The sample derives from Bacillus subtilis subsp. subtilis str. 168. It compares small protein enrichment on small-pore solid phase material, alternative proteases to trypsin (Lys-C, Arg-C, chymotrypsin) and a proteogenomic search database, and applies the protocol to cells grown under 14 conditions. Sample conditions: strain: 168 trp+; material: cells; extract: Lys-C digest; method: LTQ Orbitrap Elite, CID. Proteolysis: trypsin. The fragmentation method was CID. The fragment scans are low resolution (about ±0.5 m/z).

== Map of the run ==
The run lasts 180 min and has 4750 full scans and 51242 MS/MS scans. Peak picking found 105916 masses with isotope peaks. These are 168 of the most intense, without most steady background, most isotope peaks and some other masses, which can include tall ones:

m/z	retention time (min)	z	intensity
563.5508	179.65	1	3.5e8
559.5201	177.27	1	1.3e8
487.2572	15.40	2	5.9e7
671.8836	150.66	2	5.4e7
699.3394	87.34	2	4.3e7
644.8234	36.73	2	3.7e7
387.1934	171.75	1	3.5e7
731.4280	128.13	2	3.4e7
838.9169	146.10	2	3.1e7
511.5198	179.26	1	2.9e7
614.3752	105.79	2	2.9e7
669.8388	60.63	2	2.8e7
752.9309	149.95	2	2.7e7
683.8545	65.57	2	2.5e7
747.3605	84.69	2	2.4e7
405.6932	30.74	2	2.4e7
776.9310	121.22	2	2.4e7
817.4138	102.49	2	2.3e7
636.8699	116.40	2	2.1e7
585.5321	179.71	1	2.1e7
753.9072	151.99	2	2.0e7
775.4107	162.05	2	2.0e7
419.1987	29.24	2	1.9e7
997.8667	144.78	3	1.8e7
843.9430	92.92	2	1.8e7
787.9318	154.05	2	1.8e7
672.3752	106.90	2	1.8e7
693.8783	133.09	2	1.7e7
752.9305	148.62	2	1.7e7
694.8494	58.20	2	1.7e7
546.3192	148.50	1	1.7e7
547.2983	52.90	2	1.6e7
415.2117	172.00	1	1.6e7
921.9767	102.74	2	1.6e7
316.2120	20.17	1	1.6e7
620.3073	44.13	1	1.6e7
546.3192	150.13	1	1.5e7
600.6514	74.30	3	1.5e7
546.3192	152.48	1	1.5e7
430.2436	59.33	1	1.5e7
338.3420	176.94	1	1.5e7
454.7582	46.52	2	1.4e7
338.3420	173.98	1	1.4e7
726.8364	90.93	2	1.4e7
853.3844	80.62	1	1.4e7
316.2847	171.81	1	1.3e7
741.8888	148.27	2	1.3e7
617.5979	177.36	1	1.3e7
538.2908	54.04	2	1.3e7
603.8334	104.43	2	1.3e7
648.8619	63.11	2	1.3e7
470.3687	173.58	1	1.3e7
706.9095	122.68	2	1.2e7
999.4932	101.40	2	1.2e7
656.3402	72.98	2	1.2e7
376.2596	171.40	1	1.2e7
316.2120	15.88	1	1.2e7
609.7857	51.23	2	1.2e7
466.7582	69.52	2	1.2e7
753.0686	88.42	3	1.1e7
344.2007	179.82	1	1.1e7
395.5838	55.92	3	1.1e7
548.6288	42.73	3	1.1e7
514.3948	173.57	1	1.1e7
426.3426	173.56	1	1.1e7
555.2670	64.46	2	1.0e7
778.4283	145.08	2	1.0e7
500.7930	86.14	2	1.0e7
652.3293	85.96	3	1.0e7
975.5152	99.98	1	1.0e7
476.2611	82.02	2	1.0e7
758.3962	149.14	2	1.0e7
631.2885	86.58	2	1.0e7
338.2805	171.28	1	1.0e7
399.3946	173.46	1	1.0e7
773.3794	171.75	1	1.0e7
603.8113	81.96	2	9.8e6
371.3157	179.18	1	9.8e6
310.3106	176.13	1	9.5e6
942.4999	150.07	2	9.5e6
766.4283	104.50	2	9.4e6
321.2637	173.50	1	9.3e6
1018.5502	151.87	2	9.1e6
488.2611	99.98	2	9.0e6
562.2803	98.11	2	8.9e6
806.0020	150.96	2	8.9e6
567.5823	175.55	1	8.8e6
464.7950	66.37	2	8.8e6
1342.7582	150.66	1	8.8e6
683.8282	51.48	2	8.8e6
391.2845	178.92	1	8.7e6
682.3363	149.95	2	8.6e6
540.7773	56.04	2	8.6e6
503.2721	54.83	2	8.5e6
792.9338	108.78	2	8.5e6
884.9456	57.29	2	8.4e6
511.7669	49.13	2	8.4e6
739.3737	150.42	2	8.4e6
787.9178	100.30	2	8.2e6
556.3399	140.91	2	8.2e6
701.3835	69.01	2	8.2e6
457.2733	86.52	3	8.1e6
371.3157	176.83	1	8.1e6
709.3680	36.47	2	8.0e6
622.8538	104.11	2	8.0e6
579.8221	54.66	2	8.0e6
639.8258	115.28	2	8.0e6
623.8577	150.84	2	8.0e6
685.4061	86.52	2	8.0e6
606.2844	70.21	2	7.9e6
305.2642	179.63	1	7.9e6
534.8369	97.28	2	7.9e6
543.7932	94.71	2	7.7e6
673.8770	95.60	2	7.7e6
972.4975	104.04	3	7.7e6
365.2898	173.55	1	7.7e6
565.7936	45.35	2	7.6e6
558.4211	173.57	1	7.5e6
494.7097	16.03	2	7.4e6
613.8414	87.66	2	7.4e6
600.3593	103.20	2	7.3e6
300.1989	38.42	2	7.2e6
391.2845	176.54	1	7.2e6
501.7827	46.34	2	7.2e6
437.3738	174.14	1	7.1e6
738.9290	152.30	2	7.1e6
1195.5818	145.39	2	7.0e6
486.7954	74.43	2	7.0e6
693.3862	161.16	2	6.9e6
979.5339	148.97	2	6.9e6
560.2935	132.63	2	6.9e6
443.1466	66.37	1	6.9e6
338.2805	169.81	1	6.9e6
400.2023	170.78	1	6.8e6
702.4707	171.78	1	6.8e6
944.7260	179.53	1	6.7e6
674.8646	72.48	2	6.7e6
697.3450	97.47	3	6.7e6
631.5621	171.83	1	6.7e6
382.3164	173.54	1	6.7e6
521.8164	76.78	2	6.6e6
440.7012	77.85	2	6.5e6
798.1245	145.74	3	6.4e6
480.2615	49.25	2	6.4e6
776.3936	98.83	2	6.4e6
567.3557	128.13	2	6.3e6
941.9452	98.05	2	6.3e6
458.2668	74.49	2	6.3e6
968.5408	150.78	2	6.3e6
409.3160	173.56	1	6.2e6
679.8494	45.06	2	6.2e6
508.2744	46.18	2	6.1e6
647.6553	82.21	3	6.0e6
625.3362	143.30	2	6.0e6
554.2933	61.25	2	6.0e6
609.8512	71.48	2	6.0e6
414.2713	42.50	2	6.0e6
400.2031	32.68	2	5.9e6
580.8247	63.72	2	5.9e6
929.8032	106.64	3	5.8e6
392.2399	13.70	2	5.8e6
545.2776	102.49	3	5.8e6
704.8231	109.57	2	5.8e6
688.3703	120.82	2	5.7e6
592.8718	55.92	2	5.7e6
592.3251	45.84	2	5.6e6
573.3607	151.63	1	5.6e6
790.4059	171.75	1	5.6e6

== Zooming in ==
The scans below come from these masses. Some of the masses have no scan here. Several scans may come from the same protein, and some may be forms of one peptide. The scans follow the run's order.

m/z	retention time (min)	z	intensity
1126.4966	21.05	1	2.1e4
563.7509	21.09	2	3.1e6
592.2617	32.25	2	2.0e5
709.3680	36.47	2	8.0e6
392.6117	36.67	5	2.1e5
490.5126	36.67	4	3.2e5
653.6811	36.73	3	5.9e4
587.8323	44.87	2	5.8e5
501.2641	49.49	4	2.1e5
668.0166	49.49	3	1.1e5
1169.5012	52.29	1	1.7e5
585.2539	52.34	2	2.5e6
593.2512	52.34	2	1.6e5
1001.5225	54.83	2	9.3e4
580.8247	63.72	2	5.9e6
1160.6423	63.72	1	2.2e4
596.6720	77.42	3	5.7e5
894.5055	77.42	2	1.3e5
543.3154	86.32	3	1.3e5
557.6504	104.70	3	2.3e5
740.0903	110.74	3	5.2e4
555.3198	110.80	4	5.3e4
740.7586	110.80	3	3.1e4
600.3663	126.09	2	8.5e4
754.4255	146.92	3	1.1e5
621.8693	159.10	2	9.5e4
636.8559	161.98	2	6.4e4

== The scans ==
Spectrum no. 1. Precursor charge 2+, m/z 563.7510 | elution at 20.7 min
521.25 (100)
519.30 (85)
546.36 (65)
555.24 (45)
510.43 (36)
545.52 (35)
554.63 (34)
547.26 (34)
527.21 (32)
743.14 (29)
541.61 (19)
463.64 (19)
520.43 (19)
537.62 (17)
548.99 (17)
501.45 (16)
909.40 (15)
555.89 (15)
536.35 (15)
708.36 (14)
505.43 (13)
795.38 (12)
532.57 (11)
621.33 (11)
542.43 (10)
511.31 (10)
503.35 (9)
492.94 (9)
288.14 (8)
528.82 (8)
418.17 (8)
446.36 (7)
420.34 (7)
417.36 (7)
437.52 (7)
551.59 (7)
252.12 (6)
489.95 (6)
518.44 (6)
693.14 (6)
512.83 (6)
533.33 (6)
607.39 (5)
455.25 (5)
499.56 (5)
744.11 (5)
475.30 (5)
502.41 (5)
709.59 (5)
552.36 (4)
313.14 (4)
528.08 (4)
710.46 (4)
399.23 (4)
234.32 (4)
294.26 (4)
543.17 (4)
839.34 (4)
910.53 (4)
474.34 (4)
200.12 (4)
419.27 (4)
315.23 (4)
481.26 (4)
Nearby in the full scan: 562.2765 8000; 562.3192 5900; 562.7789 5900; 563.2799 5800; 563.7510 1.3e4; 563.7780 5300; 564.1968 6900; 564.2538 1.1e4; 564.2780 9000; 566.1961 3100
Ion assignments: 839.34 y8+; 288.14 b2+; 417.36 b3+; 621.33 b5+; 708.36 b6+; 795.38 b7+; 909.40 b8+; 519.30 b9++; 200.12 y2-H2O+; 315.23 y3-NH3+; 399.23 b3-H2O+; 546.36 b4-H2O+; 536.35 a4+; 555.24 p-H2O++; 910.53 b8+ iso1
Proposed peptide: MREFGSSNQA
Posterior probability: 99%
Close rivals: none close
From: Probable fructose-bisphosphate aldolase (fbaA, P13243)

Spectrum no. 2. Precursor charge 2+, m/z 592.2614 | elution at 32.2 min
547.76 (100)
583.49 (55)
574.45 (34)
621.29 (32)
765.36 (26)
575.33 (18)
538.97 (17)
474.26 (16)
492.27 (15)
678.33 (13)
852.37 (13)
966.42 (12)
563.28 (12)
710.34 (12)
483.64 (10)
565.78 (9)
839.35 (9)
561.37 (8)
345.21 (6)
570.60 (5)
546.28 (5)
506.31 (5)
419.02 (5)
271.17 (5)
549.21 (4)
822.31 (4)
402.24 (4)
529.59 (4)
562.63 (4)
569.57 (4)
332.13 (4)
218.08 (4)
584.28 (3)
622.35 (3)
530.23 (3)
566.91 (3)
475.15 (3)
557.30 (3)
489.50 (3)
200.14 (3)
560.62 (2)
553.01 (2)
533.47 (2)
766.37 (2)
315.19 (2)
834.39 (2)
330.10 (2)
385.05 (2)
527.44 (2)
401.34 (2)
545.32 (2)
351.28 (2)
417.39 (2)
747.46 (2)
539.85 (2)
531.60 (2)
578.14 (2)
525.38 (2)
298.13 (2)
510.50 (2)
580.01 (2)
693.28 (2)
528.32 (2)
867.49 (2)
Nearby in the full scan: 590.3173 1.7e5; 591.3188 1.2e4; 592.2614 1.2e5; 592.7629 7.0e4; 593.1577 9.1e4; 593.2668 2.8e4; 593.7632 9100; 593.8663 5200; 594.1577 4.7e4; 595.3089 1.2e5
Compared with scan 1, the neutral mass is about 57.02 Da heavier. Shared peaks include scan 1's y8+. Shifted by that mass: scan 1's b2+ to 345.21, b3+ to 474.26, b5+ to 678.33, b6+ to 765.36, b7+ to 852.37.
Ion assignments: 218.08 y2+; 332.13 y3+; 506.31 y5+; 563.28 y6+; 710.34 y7+; 839.35 y8+; 345.21 b2+; 474.26 b3+; 621.29 b4+; 678.33 b5+; 765.36 b6+; 852.37 b7+; 966.42 b8+; 483.64 b8++; 547.76 b9++; 200.14 y2-H2O+; 315.19 y3-NH3+; 402.24 y4-NH3+; 545.32 y6-H2O+; 546.28 y6-NH3+; 822.31 y8-NH3+; 834.39 b7-H2O+; 583.49 p-H2O++; 475.15 b3+ iso1; 622.35 b4+ iso1; 766.37 b6+ iso1
Proposed peptide: (+57.02)-MREFGSSNQA
Posterior probability: 75%
Close rivals: something unlisted 25%
From: Probable fructose-bisphosphate aldolase (fbaA, P13243), if the peptide is right

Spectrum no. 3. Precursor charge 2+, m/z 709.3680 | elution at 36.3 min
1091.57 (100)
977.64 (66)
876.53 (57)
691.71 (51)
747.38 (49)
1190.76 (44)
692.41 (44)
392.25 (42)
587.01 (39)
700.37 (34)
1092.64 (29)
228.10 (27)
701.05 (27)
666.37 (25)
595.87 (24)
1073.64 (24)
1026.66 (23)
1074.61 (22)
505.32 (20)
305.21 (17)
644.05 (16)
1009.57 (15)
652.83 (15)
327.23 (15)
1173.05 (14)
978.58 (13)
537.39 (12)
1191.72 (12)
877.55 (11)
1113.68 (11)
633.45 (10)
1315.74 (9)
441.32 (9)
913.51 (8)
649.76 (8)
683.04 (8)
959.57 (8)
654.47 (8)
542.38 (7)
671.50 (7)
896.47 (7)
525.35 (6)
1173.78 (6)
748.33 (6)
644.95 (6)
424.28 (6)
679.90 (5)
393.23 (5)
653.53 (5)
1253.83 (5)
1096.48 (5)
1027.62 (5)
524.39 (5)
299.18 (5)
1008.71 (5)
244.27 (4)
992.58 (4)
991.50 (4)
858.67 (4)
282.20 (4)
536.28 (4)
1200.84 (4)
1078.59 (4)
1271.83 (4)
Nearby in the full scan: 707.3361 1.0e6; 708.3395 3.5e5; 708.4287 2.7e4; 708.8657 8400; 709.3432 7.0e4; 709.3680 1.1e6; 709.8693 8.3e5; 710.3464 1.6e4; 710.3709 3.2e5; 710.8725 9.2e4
Ion assignments: 305.21 y3+; 392.25 y4+; 505.32 y5+; 633.45 y6+; 747.38 y7+; 876.53 y8+; 977.64 y9+; 1091.57 y10+; 1190.76 y11+; 595.87 y11++; 652.83 y12++; 228.10 b2+; 327.23 b3+; 441.32 b4+; 542.38 b5+; 671.50 b6+; 913.51 b8+; 1026.66 b9+; 1113.68 b10+; 1200.84 b11+; 1271.83 b12+; 959.57 y9-H2O+; 1073.64 y10-H2O+; 537.39 y10-H2O++; 587.01 y11-H2O++; 644.05 y12-H2O++; 424.28 b4-NH3+; 524.39 b5-H2O+; 525.35 b5-NH3+; 654.47 b6-NH3+; 896.47 b8-NH3+; 1008.71 b9-H2O+; 1009.57 b9-NH3+; 1096.48 b10-NH3+; 1253.83 b12-H2O+; 299.18 a3+; 700.37 p-H2O++; 393.23 y4+ iso1; 748.33 y7+ iso1; 877.55 y8+ iso1; 978.58 y9+ iso1; 1027.62 b9+ iso1; 1092.64 y10+ iso1; 1191.72 y11+ iso1
Proposed peptide: INVNTENQISSAK
Posterior probability: 99%
Close rivals: none close
From: Probable fructose-bisphosphate aldolase (fbaA, P13243)

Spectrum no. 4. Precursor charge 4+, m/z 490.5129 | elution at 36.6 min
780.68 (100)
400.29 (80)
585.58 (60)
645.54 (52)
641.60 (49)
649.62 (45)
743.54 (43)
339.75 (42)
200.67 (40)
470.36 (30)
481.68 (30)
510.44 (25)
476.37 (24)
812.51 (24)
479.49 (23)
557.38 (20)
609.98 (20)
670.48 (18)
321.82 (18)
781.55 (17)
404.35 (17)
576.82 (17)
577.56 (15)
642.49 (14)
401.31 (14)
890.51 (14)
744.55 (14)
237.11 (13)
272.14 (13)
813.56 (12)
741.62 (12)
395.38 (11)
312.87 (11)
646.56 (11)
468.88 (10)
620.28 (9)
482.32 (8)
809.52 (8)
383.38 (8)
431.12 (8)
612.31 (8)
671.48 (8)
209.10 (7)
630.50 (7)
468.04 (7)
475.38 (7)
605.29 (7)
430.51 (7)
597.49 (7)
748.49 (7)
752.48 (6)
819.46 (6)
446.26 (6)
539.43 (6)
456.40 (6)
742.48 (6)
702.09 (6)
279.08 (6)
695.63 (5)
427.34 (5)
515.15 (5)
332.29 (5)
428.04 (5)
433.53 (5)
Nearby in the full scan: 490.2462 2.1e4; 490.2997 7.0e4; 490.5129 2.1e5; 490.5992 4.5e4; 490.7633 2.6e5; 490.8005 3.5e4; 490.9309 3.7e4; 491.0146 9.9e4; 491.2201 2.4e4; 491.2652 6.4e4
Ion assignments: 400.29 y3+; 200.67 y3++; 339.75 y5++; 404.35 y6++; 609.98 y10++; 645.54 y11++; 702.09 y12++; 752.48 y13++; 456.40 b4+; 557.38 b5+; 670.48 b6+; 741.62 b7+; 812.51 b8+; 576.82 b11++; 641.60 b12++; 780.68 b14++; 510.44 y8++ or b10-H2O++; 401.31 y3+ iso1; 671.48 b6+ iso1; 742.48 b7+ iso1; 813.56 b8+ iso1
Proposed peptide: AVRETLAAKPDEYDPRK
Posterior probability: 99%
Close rivals: none close
From: Probable fructose-bisphosphate aldolase (fbaA, P13243)

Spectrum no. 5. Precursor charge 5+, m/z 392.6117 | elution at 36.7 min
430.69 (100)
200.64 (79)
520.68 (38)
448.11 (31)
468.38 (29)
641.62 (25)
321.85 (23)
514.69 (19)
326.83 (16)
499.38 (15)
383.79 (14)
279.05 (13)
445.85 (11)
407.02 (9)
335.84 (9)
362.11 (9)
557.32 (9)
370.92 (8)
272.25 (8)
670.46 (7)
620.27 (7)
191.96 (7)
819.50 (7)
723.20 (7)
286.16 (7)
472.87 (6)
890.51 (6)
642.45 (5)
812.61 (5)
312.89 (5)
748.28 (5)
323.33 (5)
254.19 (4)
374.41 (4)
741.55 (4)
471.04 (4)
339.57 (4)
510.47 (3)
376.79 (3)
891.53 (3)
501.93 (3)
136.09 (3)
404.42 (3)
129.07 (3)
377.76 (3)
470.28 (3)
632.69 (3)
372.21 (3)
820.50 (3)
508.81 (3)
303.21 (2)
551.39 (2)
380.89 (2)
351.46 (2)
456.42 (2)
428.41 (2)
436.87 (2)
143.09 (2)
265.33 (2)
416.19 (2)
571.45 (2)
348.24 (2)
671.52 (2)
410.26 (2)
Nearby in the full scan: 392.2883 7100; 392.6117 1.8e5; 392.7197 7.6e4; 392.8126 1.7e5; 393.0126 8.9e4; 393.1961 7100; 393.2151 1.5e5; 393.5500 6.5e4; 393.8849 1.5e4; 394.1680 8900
Same neutral mass as scan 4, at another charge and at about the same time. Shared peaks include scan 4's b4+, b5+, b6+, b7+, b8+, b12++ and y3++.
Ion assignments: 303.21 y2+; 200.64 y3++; 430.69 y11+++; 468.38 y12+++; 456.42 b4+; 557.32 b5+; 279.05 b5++; 670.46 b6+; 335.84 b6++; 741.55 b7+; 812.61 b8+; 641.62 b12++; 520.68 b14+++; 143.09 a2+; 407.02 b8++ or y10+++; 136.09 Y immonium; 671.52 b6+ iso1
Proposed peptide: AVRETLAAKPDEYDPRK
Posterior probability: 99%
Close rivals: none close
From: Probable fructose-bisphosphate aldolase (fbaA, P13243)

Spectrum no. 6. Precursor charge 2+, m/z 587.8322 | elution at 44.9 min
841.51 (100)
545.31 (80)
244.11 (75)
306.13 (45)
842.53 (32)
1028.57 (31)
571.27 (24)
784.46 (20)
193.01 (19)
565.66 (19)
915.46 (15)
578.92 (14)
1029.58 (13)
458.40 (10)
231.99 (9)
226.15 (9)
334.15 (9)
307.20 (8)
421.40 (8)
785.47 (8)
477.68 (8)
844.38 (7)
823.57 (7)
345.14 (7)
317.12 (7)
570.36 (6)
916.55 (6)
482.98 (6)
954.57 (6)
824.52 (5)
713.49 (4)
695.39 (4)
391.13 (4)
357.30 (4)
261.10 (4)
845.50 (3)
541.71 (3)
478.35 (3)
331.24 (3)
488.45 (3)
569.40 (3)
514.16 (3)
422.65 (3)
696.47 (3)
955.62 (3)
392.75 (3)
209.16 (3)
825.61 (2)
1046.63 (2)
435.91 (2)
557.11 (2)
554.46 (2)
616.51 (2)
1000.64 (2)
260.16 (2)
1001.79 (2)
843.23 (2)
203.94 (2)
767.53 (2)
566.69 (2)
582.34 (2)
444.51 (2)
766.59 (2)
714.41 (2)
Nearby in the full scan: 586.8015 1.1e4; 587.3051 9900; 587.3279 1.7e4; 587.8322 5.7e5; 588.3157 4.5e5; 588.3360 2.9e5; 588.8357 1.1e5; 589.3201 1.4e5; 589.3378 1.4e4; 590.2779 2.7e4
Ion assignments: 260.16 y2+; 331.24 y3+; 616.51 y5+; 784.46 y7+; 392.75 y7++; 841.51 y8+; 421.40 y8++; 954.57 y9+; 334.15 b2+; 391.13 b3+; 844.38 b7+; 915.46 b8+; 458.40 b8++; 1028.57 b9+; 823.57 y8-H2O+; 193.01 a1+; 306.13 a2+; 578.92 p-H2O++; 785.47 y7+ iso1; 842.53 y8+ iso1; 845.50 b7+ iso1; 916.55 b8+ iso1; 955.62 y9+ iso1; 1029.58 b9+ iso1
Proposed peptide: (+57.02)-YLGPAREAIK
Posterior probability: 75%
Close rivals: something unlisted 25%
From: Probable fructose-bisphosphate aldolase (fbaA, P13243), if the peptide is right

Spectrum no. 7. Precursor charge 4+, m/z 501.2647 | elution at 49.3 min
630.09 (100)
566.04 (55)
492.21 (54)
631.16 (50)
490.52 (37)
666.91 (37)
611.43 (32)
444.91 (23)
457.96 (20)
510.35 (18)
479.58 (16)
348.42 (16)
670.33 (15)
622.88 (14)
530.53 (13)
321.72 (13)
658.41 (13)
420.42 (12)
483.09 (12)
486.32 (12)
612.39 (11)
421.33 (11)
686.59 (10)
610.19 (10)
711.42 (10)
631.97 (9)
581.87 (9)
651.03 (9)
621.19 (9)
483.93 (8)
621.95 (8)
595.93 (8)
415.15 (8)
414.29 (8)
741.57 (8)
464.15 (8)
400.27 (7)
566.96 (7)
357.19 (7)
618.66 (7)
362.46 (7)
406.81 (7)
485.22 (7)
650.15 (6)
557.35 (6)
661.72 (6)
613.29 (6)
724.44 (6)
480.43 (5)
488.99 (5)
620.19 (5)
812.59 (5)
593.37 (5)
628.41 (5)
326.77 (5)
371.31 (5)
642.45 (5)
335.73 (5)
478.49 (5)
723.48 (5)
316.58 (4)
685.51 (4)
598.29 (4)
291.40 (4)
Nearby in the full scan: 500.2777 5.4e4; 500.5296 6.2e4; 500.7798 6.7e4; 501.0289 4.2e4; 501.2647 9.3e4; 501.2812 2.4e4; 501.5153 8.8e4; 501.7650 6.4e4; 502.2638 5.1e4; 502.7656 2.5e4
Relative to scan 4, this peptide measures about 43.01 Da heavier. Recurring here: that scan's b5+, b6+, b7+, b8+ and y3+. Shifted by that mass, divided by the ion's charge: that scan's y11++ to 666.91.
Ion assignments: 400.27 y3+; 510.35 y8++; 595.93 y9++; 666.91 y11++; 611.43 y15+++; 557.35 b5+; 670.33 b6+; 741.57 b7+; 812.59 b8+; 406.81 b8++; 492.21 b9++; 724.44 b7-NH3+
Proposed peptide: AVRETLAAK(+43.01)PDEYDPRK
Posterior probability: 90%
Close rivals: none close
From: Probable fructose-bisphosphate aldolase (fbaA, P13243)

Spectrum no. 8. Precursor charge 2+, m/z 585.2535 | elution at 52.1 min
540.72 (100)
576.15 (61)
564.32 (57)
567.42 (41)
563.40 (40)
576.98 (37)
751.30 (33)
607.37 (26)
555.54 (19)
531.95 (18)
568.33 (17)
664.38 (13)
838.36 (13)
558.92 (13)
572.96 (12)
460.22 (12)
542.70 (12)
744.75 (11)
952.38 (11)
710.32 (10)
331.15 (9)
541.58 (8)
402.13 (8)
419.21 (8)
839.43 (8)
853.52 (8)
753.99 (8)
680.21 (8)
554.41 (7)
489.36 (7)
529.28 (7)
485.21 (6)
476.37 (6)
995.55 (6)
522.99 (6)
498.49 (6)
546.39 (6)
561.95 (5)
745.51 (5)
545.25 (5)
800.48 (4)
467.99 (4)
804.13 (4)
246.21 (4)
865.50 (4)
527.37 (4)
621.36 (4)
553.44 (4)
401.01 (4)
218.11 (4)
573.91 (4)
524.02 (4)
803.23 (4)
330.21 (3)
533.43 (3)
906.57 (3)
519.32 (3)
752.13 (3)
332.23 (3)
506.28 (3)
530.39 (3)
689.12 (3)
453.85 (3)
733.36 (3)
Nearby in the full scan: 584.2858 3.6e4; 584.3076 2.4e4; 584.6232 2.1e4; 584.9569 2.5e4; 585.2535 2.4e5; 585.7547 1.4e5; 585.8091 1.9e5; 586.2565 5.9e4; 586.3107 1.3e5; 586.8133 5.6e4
Against scan 1, this peptide measures about 43.01 Da heavier. Moved by the same mass: that scan's b2+ to 331.15, b3+ to 460.22, b5+ to 664.38, b6+ to 751.30, b7+ to 838.36.
Ion assignments: 218.11 y2+; 419.21 y4+; 506.28 y5+; 563.40 y6+; 710.32 y7+; 995.55 y9+; 331.15 b2+; 460.22 b3+; 607.37 b4+; 664.38 b5+; 751.30 b6+; 838.36 b7+; 952.38 b8+; 540.72 b9++; 402.13 y4-NH3+; 545.25 y6-H2O+; 733.36 b6-H2O+; 576.15 p-H2O++; 752.13 b6+ iso1
Proposed peptide: (+43.01)-MREFGSSNQA
Posterior probability: 90%
Close rivals: none close
From: Probable fructose-bisphosphate aldolase (fbaA, P13243)

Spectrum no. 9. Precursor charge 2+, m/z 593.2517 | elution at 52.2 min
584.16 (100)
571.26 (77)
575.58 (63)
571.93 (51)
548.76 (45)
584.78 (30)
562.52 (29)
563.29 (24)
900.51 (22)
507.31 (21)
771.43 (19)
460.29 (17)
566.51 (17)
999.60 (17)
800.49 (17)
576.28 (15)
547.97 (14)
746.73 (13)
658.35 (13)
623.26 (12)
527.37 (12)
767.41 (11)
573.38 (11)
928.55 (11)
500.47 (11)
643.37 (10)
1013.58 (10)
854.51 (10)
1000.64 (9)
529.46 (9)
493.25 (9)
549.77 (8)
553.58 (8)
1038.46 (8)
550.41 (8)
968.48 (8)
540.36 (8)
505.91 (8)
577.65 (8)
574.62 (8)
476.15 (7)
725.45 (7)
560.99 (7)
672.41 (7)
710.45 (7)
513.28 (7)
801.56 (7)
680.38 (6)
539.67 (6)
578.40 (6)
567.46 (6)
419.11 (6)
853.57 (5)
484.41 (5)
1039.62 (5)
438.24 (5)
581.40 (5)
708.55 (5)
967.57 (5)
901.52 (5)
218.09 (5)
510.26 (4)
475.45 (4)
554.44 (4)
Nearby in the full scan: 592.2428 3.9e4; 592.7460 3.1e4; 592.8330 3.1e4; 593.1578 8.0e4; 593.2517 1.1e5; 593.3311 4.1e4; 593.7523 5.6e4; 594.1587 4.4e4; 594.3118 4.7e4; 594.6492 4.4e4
Against scan 8, this peptide measures about 16.00 Da heavier. Recurring here: that scan's y2+, y4+ and y7+. Shifted by that mass: that scan's b3+ to 476.15, b4+ to 623.26, b5+ to 680.38, b6+ to 767.41, b7+ to 854.51.
Ion assignments: 218.09 y2+; 419.11 y4+; 710.45 y7+; 476.15 b3+; 623.26 b4+; 680.38 b5+; 767.41 b6+; 854.51 b7+; 968.48 b8+; 548.76 b9++; 584.16 p-H2O++
Proposed peptide: (+43.01)-M(+15.99)REFGSSNQA
Posterior probability: 80%
Close rivals: something unlisted 20%
From: Probable fructose-bisphosphate aldolase (fbaA, P13243), if the peptide is right

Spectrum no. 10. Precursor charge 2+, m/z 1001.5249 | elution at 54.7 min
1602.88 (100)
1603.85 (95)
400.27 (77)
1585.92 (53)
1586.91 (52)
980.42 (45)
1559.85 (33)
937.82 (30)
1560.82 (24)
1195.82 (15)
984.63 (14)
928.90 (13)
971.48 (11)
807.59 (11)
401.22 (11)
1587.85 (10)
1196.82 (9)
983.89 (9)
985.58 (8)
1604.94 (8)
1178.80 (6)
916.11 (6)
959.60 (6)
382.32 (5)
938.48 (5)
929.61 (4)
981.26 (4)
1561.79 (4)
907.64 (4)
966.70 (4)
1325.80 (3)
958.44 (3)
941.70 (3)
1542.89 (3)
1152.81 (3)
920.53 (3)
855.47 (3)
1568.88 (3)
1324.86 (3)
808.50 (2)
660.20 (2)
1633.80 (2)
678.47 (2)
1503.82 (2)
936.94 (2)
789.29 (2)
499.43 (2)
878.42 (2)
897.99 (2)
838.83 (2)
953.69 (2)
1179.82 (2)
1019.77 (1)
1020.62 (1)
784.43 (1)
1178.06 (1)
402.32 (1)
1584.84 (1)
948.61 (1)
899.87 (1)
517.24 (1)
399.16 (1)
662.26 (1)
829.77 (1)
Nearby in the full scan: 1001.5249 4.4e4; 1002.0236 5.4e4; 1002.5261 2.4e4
Relative to scan 4, the neutral mass is about 43.01 Da heavier. The peaks in common include that scan's y3+. Moved by the same mass: scan 4's b4+ to 499.43, b8+ to 855.47.
Ion assignments: 400.27 y3+; 678.47 y5+; 807.59 y6+; 499.43 b4+; 855.47 b8+; 983.89 b9+; 1195.82 b11+; 1324.86 b12+; 1602.88 b14+; 928.90 b16++; 382.32 y3-H2O+; 966.70 b9-NH3+; 1178.80 b11-NH3+; 1585.92 b14-NH3+; 401.22 y3+ iso1; 808.50 y6+ iso1; 1179.82 b11-NH3+ iso1; 1196.82 b11+ iso1; 1586.91 b14-NH3+ iso1; 1603.85 b14+ iso1
Proposed peptide: (+43.01)-AVRETLAAKPDEYDPRK
Posterior probability: 70%
Close rivals: something unlisted 30%
From: Probable fructose-bisphosphate aldolase (fbaA, P13243), if the peptide is right

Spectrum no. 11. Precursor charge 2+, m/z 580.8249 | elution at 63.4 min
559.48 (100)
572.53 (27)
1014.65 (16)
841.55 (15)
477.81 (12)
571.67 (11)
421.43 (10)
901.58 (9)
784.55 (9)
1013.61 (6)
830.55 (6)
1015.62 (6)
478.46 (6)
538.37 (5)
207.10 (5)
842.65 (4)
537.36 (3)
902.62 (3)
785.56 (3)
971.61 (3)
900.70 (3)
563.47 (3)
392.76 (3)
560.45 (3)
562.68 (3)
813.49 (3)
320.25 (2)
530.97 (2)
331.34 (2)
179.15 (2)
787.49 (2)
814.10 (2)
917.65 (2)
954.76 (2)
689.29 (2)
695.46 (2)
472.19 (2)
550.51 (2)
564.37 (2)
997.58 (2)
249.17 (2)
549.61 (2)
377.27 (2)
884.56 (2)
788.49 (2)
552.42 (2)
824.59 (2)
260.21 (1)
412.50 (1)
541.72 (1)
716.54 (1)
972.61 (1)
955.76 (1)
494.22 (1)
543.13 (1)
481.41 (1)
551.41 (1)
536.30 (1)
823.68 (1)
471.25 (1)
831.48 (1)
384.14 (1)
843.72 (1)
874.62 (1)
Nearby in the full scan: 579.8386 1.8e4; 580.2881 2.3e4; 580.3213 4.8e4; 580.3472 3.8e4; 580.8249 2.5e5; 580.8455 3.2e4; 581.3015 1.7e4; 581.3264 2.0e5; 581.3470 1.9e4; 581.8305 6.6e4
Ion assignments: 331.34 y3+; 784.55 y7+; 392.76 y7++; 841.55 y8+; 421.43 y8++; 954.76 y9+; 477.81 y9++; 207.10 b1+; 320.25 b2+; 830.55 b7+; 901.58 b8+; 1014.65 b9+; 813.49 b7-NH3+; 179.15 a1+; 571.67 p-H2O++; 785.56 y7+ iso1; 831.48 b7+ iso1; 842.65 y8+ iso1; 902.62 b8+ iso1; 955.76 y9+ iso1; 1015.62 b9+ iso1
Proposed peptide: (+43.01)-YLGPAREAIK
Posterior probability: 90%
Close rivals: none close
From: Probable fructose-bisphosphate aldolase (fbaA, P13243)

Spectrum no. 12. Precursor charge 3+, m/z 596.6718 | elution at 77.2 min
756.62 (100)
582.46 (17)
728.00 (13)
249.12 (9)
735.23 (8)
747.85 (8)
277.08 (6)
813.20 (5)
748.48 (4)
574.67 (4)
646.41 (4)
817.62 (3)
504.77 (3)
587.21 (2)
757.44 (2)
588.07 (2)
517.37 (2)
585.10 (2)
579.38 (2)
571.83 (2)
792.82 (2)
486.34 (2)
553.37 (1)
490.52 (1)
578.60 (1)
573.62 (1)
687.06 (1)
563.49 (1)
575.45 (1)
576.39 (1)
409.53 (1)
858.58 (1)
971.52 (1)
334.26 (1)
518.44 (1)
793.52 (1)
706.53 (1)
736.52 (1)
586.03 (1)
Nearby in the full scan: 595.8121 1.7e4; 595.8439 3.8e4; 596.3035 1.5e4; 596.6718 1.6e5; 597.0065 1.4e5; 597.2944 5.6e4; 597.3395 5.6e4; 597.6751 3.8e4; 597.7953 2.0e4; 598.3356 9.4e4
Ion assignments: 517.37 y5+; 646.41 y6+; 817.62 y7+; 756.62 y14++; 504.77 y14+++; 277.08 b2+; 249.12 a2+
Proposed peptide: YLGPAREAIK(+43.01)ETVIGK
Posterior probability: 90%
Close rivals: none close
From: Probable fructose-bisphosphate aldolase (fbaA, P13243)

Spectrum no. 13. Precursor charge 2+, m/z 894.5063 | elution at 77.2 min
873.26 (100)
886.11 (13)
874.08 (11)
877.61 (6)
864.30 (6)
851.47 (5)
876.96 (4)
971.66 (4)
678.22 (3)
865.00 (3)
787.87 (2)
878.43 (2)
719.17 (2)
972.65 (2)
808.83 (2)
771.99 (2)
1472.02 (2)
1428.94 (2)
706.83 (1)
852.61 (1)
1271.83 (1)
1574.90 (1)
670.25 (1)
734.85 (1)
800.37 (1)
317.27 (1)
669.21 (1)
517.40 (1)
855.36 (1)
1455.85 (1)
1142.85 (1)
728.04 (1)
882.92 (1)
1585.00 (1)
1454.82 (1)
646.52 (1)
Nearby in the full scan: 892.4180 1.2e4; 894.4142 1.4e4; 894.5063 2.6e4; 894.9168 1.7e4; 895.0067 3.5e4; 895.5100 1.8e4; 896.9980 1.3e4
Ion assignments: 646.52 y6+; 971.66 b9+; 1271.83 b11+; 1585.00 b14+; 719.17 y13-H2O++; 678.22 b12-H2O++; 972.65 b9+ iso1
Proposed peptide: YLGPAREAIK(+43.01)ETVIGK
Posterior probability: 30%
Close rivals: (+43.01)-YLGPAREAIKETVIGK 10%; something unlisted 60%
From: Probable fructose-bisphosphate aldolase (fbaA, P13243), if the peptide is right

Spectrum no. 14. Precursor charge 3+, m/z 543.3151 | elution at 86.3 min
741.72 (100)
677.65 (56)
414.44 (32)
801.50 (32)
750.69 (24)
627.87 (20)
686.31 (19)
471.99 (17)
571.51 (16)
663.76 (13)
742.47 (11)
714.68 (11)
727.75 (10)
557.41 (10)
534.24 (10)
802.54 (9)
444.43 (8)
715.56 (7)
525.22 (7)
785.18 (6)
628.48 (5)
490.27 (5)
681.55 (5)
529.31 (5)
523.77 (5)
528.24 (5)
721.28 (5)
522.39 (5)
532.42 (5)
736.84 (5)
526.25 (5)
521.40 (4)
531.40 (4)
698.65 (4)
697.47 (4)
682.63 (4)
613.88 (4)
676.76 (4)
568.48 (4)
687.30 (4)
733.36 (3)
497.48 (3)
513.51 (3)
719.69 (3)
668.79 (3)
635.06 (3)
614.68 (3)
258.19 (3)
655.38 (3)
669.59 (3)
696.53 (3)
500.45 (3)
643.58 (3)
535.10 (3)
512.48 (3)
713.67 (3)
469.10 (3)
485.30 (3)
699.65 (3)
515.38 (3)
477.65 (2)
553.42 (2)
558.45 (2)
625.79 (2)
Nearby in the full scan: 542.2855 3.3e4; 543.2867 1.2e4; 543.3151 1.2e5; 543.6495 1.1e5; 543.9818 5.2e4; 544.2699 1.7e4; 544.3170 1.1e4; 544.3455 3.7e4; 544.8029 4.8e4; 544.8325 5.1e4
Ion assignments: 643.58 y5+; 714.68 y6+; 414.44 y7++; 471.99 y8++; 444.43 b4+; 557.41 b5+; 686.31 b6+; 801.50 b7+; 571.51 b10++; 627.87 b11++; 677.65 b12++; 741.72 b13++; 727.75 y13-H2O++; 558.45 b5+ iso1; 687.30 b6+ iso1; 802.54 b7+ iso1
Proposed peptide: RGVMIEDIARIVQK
Posterior probability: 99%
Close rivals: none close
From: Uncharacterized protein YpjQ (ypjQ, P54173)

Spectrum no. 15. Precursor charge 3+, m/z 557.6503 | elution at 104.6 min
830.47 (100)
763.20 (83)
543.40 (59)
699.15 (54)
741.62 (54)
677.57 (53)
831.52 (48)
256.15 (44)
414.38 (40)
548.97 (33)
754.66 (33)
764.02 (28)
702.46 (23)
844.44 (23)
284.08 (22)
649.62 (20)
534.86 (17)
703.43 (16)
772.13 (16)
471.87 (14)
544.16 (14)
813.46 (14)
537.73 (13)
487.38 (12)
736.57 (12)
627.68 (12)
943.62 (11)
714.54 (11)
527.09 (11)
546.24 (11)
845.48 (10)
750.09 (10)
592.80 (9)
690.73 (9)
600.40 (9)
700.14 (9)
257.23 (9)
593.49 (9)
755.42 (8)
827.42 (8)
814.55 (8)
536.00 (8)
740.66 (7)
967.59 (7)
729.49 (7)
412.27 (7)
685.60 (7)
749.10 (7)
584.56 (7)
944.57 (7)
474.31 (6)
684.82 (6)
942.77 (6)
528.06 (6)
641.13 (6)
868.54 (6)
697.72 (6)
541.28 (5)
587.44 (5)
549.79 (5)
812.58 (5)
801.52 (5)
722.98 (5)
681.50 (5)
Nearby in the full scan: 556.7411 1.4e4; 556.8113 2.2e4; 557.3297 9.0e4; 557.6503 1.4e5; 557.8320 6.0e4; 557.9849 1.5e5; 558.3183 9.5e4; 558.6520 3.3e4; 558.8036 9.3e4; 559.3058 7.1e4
Compared with scan 14, this peptide measures about 43.01 Da heavier. Shared peaks include scan 14's y6+, y7++ and y8++. Moved by the same mass, divided by the ion's charge: scan 14's b5+ to 600.40, b6+ to 729.49, b7+ to 844.44, b12++ to 699.15, b13++ to 763.20.
Ion assignments: 714.54 y6+; 414.38 y7++; 942.77 y8+; 471.87 y8++; 736.57 y13++; 600.40 b5+; 729.49 b6+; 844.44 b7+; 699.15 b12++; 763.20 b13++; 487.38 y4+ or b4+; 592.80 y10++ or b10++; 649.62 b11++ or y11-H2O++; 845.48 b7+ iso1
Proposed peptide: (+43.01)-RGVMIEDIARIVQK
Posterior probability: 75%
Close rivals: something unlisted 25%
From: Uncharacterized protein YpjQ (ypjQ, P54173), if the peptide is right

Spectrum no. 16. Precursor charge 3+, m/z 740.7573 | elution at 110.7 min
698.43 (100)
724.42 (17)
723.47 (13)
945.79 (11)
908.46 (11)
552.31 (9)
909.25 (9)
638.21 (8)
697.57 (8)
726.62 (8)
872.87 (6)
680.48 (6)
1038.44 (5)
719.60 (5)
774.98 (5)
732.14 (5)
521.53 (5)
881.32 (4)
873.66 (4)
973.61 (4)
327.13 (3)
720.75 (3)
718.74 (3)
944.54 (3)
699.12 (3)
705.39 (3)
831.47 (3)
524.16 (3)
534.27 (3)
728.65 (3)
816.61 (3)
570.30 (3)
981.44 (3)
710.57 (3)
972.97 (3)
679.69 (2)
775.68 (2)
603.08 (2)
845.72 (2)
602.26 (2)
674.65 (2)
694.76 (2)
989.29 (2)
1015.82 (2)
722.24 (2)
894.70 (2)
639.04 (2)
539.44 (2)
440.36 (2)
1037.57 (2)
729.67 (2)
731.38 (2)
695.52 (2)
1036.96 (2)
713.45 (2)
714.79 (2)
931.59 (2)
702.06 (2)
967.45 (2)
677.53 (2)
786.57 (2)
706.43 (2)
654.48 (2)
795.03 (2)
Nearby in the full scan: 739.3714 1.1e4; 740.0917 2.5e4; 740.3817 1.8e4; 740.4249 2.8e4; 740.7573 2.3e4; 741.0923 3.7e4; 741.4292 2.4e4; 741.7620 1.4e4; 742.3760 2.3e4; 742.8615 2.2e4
Ion assignments: 831.47 y7+; 944.54 y8+; 638.21 b12++; 908.46 b17++; 570.30 y5-H2O+; 698.43 y6-H2O+
Proposed peptide: REIIHAVLTGLALDQLAEQK via the M+2 peak
Posterior probability: 30%
Close rivals: something unlisted 70%
From: Uncharacterized protein YpjQ (ypjQ, P54173), if the peptide is right

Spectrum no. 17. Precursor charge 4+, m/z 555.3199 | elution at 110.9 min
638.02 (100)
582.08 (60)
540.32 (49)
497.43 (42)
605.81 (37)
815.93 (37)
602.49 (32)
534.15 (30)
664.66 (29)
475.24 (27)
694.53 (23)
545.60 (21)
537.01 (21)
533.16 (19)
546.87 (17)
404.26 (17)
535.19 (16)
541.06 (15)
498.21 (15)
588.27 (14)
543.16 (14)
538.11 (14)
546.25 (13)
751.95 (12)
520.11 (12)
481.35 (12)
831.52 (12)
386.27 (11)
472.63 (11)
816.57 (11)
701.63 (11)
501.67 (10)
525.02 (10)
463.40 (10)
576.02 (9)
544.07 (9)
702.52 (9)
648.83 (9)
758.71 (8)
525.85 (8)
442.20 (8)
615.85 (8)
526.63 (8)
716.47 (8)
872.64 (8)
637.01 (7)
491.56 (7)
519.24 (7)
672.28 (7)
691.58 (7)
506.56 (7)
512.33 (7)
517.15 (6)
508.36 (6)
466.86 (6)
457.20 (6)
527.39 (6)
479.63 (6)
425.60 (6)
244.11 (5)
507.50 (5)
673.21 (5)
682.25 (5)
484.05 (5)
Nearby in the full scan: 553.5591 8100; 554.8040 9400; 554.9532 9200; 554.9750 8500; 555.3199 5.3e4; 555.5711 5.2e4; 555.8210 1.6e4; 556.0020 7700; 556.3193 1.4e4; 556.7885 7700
Ion assignments: 404.26 y3+; 475.24 y4+; 588.27 y5+; 716.47 y6+; 831.52 y7+; 512.33 b4+; 466.86 b8++; 546.25 b10++; 602.49 b11++; 638.02 b12++; 694.53 b13++; 751.95 b14++; 815.93 b15++; 872.64 b16++; 582.08 b16+++; 605.81 b17+++; 386.27 y3-H2O+; 457.20 y4-H2O+; 537.01 b10-H2O++
Proposed peptide: REIIHAVLTGLALDQLAEQK
Posterior probability: 99%
Close rivals: none close
From: Uncharacterized protein YpjQ (ypjQ, P54173)

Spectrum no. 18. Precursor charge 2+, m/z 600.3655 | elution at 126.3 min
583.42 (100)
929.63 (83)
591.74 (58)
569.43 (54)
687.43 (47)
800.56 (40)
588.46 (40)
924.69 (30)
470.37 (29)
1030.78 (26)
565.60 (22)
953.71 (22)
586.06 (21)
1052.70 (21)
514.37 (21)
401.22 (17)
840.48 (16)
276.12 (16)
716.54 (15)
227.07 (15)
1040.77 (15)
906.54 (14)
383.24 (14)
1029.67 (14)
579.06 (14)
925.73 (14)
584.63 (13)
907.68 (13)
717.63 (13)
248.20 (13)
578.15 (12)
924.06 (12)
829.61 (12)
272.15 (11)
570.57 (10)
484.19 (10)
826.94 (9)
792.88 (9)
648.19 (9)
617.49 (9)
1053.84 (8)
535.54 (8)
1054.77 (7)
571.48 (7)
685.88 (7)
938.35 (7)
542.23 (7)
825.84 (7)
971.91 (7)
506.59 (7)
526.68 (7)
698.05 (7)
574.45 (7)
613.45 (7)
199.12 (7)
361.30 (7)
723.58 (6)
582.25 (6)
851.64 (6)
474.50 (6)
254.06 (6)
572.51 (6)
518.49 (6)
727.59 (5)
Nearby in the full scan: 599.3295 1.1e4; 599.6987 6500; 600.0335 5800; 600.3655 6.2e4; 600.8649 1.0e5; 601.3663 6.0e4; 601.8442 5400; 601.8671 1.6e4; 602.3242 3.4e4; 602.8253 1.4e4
Ion assignments: 276.12 y2+; 617.49 y5+; 716.54 y6+; 829.61 y7+; 1029.67 y9+; 583.42 b6+; 924.69 b9+; 1052.70 b10+; 906.54 b9-H2O+; 591.74 p-H2O++; 925.73 b9+ iso1; 1053.84 b10+ iso1
Proposed peptide: VASLLVDLLKE
Posterior probability: 99%
Close rivals: none close
From: Gluconeogenesis factor (mgfK, O06974)

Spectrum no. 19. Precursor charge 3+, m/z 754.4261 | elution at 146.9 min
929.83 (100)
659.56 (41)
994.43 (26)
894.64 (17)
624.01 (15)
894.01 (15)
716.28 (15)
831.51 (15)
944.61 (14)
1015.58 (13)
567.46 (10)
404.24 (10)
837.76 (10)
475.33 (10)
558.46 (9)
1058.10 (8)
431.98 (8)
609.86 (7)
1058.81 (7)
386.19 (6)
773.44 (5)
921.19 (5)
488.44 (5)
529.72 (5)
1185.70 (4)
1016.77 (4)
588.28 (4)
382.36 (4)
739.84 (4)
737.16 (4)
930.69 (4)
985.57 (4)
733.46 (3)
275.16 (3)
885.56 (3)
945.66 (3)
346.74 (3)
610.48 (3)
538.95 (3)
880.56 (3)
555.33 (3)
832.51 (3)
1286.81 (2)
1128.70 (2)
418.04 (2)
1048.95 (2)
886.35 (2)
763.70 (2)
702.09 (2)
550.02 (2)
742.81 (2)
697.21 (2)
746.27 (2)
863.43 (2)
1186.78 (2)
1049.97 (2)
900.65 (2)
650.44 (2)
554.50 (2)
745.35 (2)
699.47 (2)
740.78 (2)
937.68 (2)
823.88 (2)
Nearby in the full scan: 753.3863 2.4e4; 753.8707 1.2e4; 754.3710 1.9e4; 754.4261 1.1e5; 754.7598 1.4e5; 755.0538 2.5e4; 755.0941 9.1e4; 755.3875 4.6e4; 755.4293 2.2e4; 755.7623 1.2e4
Relative to scan 17, this peptide measures about 43.01 Da heavier. Shared peaks include that scan's y3+, y4+, y5+ and y7+. Moved by the same mass, divided by the ion's charge: that scan's b4+ to 555.33, b8++ to 488.44, b10++ to 567.46, b11++ to 624.01, b12++ to 659.56.
Ion assignments: 275.16 y2+; 404.24 y3+; 475.33 y4+; 588.28 y5+; 831.51 y7+; 944.61 y8+; 1015.58 y9+; 1128.70 y10+; 1185.70 y11+; 1286.81 y12+; 555.33 b4+; 346.74 b5++; 382.36 b6++; 431.98 b7++; 488.44 b8++; 538.95 b9++; 567.46 b10++; 624.01 b11++; 659.56 b12++; 773.44 b14++; 837.76 b15++; 894.01 b16++; 929.83 b17++; 994.43 b18++; 1058.10 b19++; 386.19 y3-H2O+; 558.46 b10-H2O++; 716.28 b13++ or y6+; 832.51 y7+ iso1; 945.66 y8+ iso1; 1016.77 y9+ iso1; 1186.78 y11+ iso1
Proposed peptide: (+43.01)-REIIHAVLTGLALDQLAEQK
Posterior probability: 80%
Close rivals: something unlisted 20%
From: Uncharacterized protein YpjQ (ypjQ, P54173), if the peptide is right

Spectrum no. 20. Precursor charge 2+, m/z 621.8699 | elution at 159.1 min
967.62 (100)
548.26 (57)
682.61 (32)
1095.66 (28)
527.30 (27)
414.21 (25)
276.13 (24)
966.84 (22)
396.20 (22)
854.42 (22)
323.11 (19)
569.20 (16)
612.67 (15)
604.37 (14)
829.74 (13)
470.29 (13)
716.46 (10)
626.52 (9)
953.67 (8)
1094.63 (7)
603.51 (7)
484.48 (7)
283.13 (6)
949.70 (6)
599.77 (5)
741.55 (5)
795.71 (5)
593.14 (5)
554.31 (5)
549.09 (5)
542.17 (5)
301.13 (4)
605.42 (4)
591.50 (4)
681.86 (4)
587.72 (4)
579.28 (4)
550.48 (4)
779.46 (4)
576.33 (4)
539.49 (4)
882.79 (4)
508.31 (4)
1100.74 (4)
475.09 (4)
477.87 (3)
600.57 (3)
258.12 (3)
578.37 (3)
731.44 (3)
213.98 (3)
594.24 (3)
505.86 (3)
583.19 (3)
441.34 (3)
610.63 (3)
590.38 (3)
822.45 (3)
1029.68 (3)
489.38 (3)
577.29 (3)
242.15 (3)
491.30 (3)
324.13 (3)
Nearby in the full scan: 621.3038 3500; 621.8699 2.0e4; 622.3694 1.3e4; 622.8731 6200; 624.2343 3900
Relative to scan 18, the neutral mass is about 43.01 Da heavier. The peaks in common include that scan's y2+, y6+, y7+ and y9+. Moved by the same mass: that scan's b6+ to 626.52, b9+ to 967.62, b10+ to 1095.66.
Ion assignments: 276.13 y2+; 716.46 y6+; 829.74 y7+; 1029.68 y9+; 1100.74 y10+; 213.98 b2+; 301.13 b3+; 414.21 b4+; 527.30 b5+; 626.52 b6+; 741.55 b7+; 854.42 b8+; 967.62 b9+; 1095.66 b10+; 548.26 b10++; 258.12 y2-H2O+; 283.13 b3-H2O+; 396.20 b4-H2O+; 949.70 b9-H2O+; 612.67 p-H2O++
Proposed peptide: (+43.01)-VASLLVDLLKE
Posterior probability: 90%
Close rivals: none close
From: Gluconeogenesis factor (mgfK, O06974)

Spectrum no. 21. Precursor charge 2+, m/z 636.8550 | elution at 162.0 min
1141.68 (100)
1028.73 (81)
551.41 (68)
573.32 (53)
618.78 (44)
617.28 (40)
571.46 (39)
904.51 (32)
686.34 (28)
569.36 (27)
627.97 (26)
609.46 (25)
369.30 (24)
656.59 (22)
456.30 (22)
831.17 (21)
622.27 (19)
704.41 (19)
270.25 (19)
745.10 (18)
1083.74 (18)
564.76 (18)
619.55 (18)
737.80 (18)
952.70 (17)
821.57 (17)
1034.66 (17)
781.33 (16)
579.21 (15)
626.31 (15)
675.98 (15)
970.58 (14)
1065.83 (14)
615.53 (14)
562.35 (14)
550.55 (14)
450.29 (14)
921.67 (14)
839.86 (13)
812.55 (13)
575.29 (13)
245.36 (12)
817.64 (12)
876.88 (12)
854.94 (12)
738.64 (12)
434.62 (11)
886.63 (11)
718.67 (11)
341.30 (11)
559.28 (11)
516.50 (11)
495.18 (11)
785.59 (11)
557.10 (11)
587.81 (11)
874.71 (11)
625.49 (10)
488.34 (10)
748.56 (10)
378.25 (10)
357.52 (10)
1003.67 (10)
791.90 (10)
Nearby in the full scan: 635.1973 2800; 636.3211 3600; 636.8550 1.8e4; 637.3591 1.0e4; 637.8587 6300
Ion assignments: 245.36 y2+; 488.34 y4+; 617.28 y5+; 704.41 y6+; 904.51 y8+; 1003.67 y9+; 270.25 b2+; 369.30 b3+; 456.30 b4+; 569.36 b5+; 656.59 b6+; 785.59 b7+; 1028.73 b9+; 1141.68 b10+; 686.34 y6-H2O+; 551.41 b5-H2O+; 341.30 a3+; 627.97 p-H2O++
Proposed peptide: (+43.01)-ILVSLSENEIL
Posterior probability: 90%
Close rivals: none close
From: Transcriptional repressor CcpN (ccpN, O34994)

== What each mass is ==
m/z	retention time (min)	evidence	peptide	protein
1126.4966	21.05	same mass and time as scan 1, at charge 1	MREFGSSNQA	fbaA
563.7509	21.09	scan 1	MREFGSSNQA	fbaA
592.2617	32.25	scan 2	(+57.02)-MREFGSSNQA (uncertain)	fbaA, if the peptide is right
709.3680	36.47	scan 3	INVNTENQISSAK	fbaA
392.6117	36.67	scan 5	AVRETLAAKPDEYDPRK	fbaA
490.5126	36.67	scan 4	AVRETLAAKPDEYDPRK	fbaA
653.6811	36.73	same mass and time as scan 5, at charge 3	AVRETLAAKPDEYDPRK	fbaA
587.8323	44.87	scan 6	(+57.02)-YLGPAREAIK (uncertain)	fbaA, if the peptide is right
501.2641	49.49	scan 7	AVRETLAAK(+43.01)PDEYDPRK	fbaA
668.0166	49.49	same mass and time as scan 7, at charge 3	AVRETLAAK(+43.01)PDEYDPRK	fbaA
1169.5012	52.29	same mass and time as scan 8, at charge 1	(+43.01)-MREFGSSNQA	fbaA
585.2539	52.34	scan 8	(+43.01)-MREFGSSNQA	fbaA
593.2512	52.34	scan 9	(+43.01)-M(+15.99)REFGSSNQA (uncertain)	fbaA, if the peptide is right
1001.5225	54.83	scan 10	(+43.01)-AVRETLAAKPDEYDPRK (uncertain)	fbaA, if the peptide is right
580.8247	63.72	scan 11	(+43.01)-YLGPAREAIK	fbaA
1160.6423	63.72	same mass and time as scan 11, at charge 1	(+43.01)-YLGPAREAIK	fbaA
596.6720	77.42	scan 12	YLGPAREAIK(+43.01)ETVIGK	fbaA
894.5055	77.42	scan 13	YLGPAREAIK(+43.01)ETVIGK (only a guess)	fbaA, if the peptide is right
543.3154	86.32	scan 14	RGVMIEDIARIVQK	ypjQ
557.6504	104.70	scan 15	(+43.01)-RGVMIEDIARIVQK (uncertain)	ypjQ, if the peptide is right
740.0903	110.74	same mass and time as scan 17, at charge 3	REIIHAVLTGLALDQLAEQK	ypjQ
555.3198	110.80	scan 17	REIIHAVLTGLALDQLAEQK	ypjQ
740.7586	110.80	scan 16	REIIHAVLTGLALDQLAEQK via the M+2 peak (only a guess)	ypjQ, if the peptide is right
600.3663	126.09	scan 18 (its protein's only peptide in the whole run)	VASLLVDLLKE	mgfK (rests on one peptide)
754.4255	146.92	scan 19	(+43.01)-REIIHAVLTGLALDQLAEQK (uncertain)	ypjQ, if the peptide is right
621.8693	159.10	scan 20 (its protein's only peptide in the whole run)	(+43.01)-VASLLVDLLKE	mgfK (rests on one peptide)
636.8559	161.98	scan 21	(+43.01)-ILVSLSENEIL	ccpN

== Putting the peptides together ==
- Scans 1, 3, 4, 5, 7, 8, 11 and 12: 5 peptides of Probable fructose-bisphosphate aldolase (fbaA, P13243). These scans cover residues 230-285 of its 285 residues. Scans 2, 6, 9, 10 and 13 may belong here too.
- Scans 14 and 17: 2 peptides of Uncharacterized protein YpjQ (ypjQ, P54173). These scans cover residues 20-33 and 58-77 of its 177 residues. Scans 15, 16 and 19 may belong here too.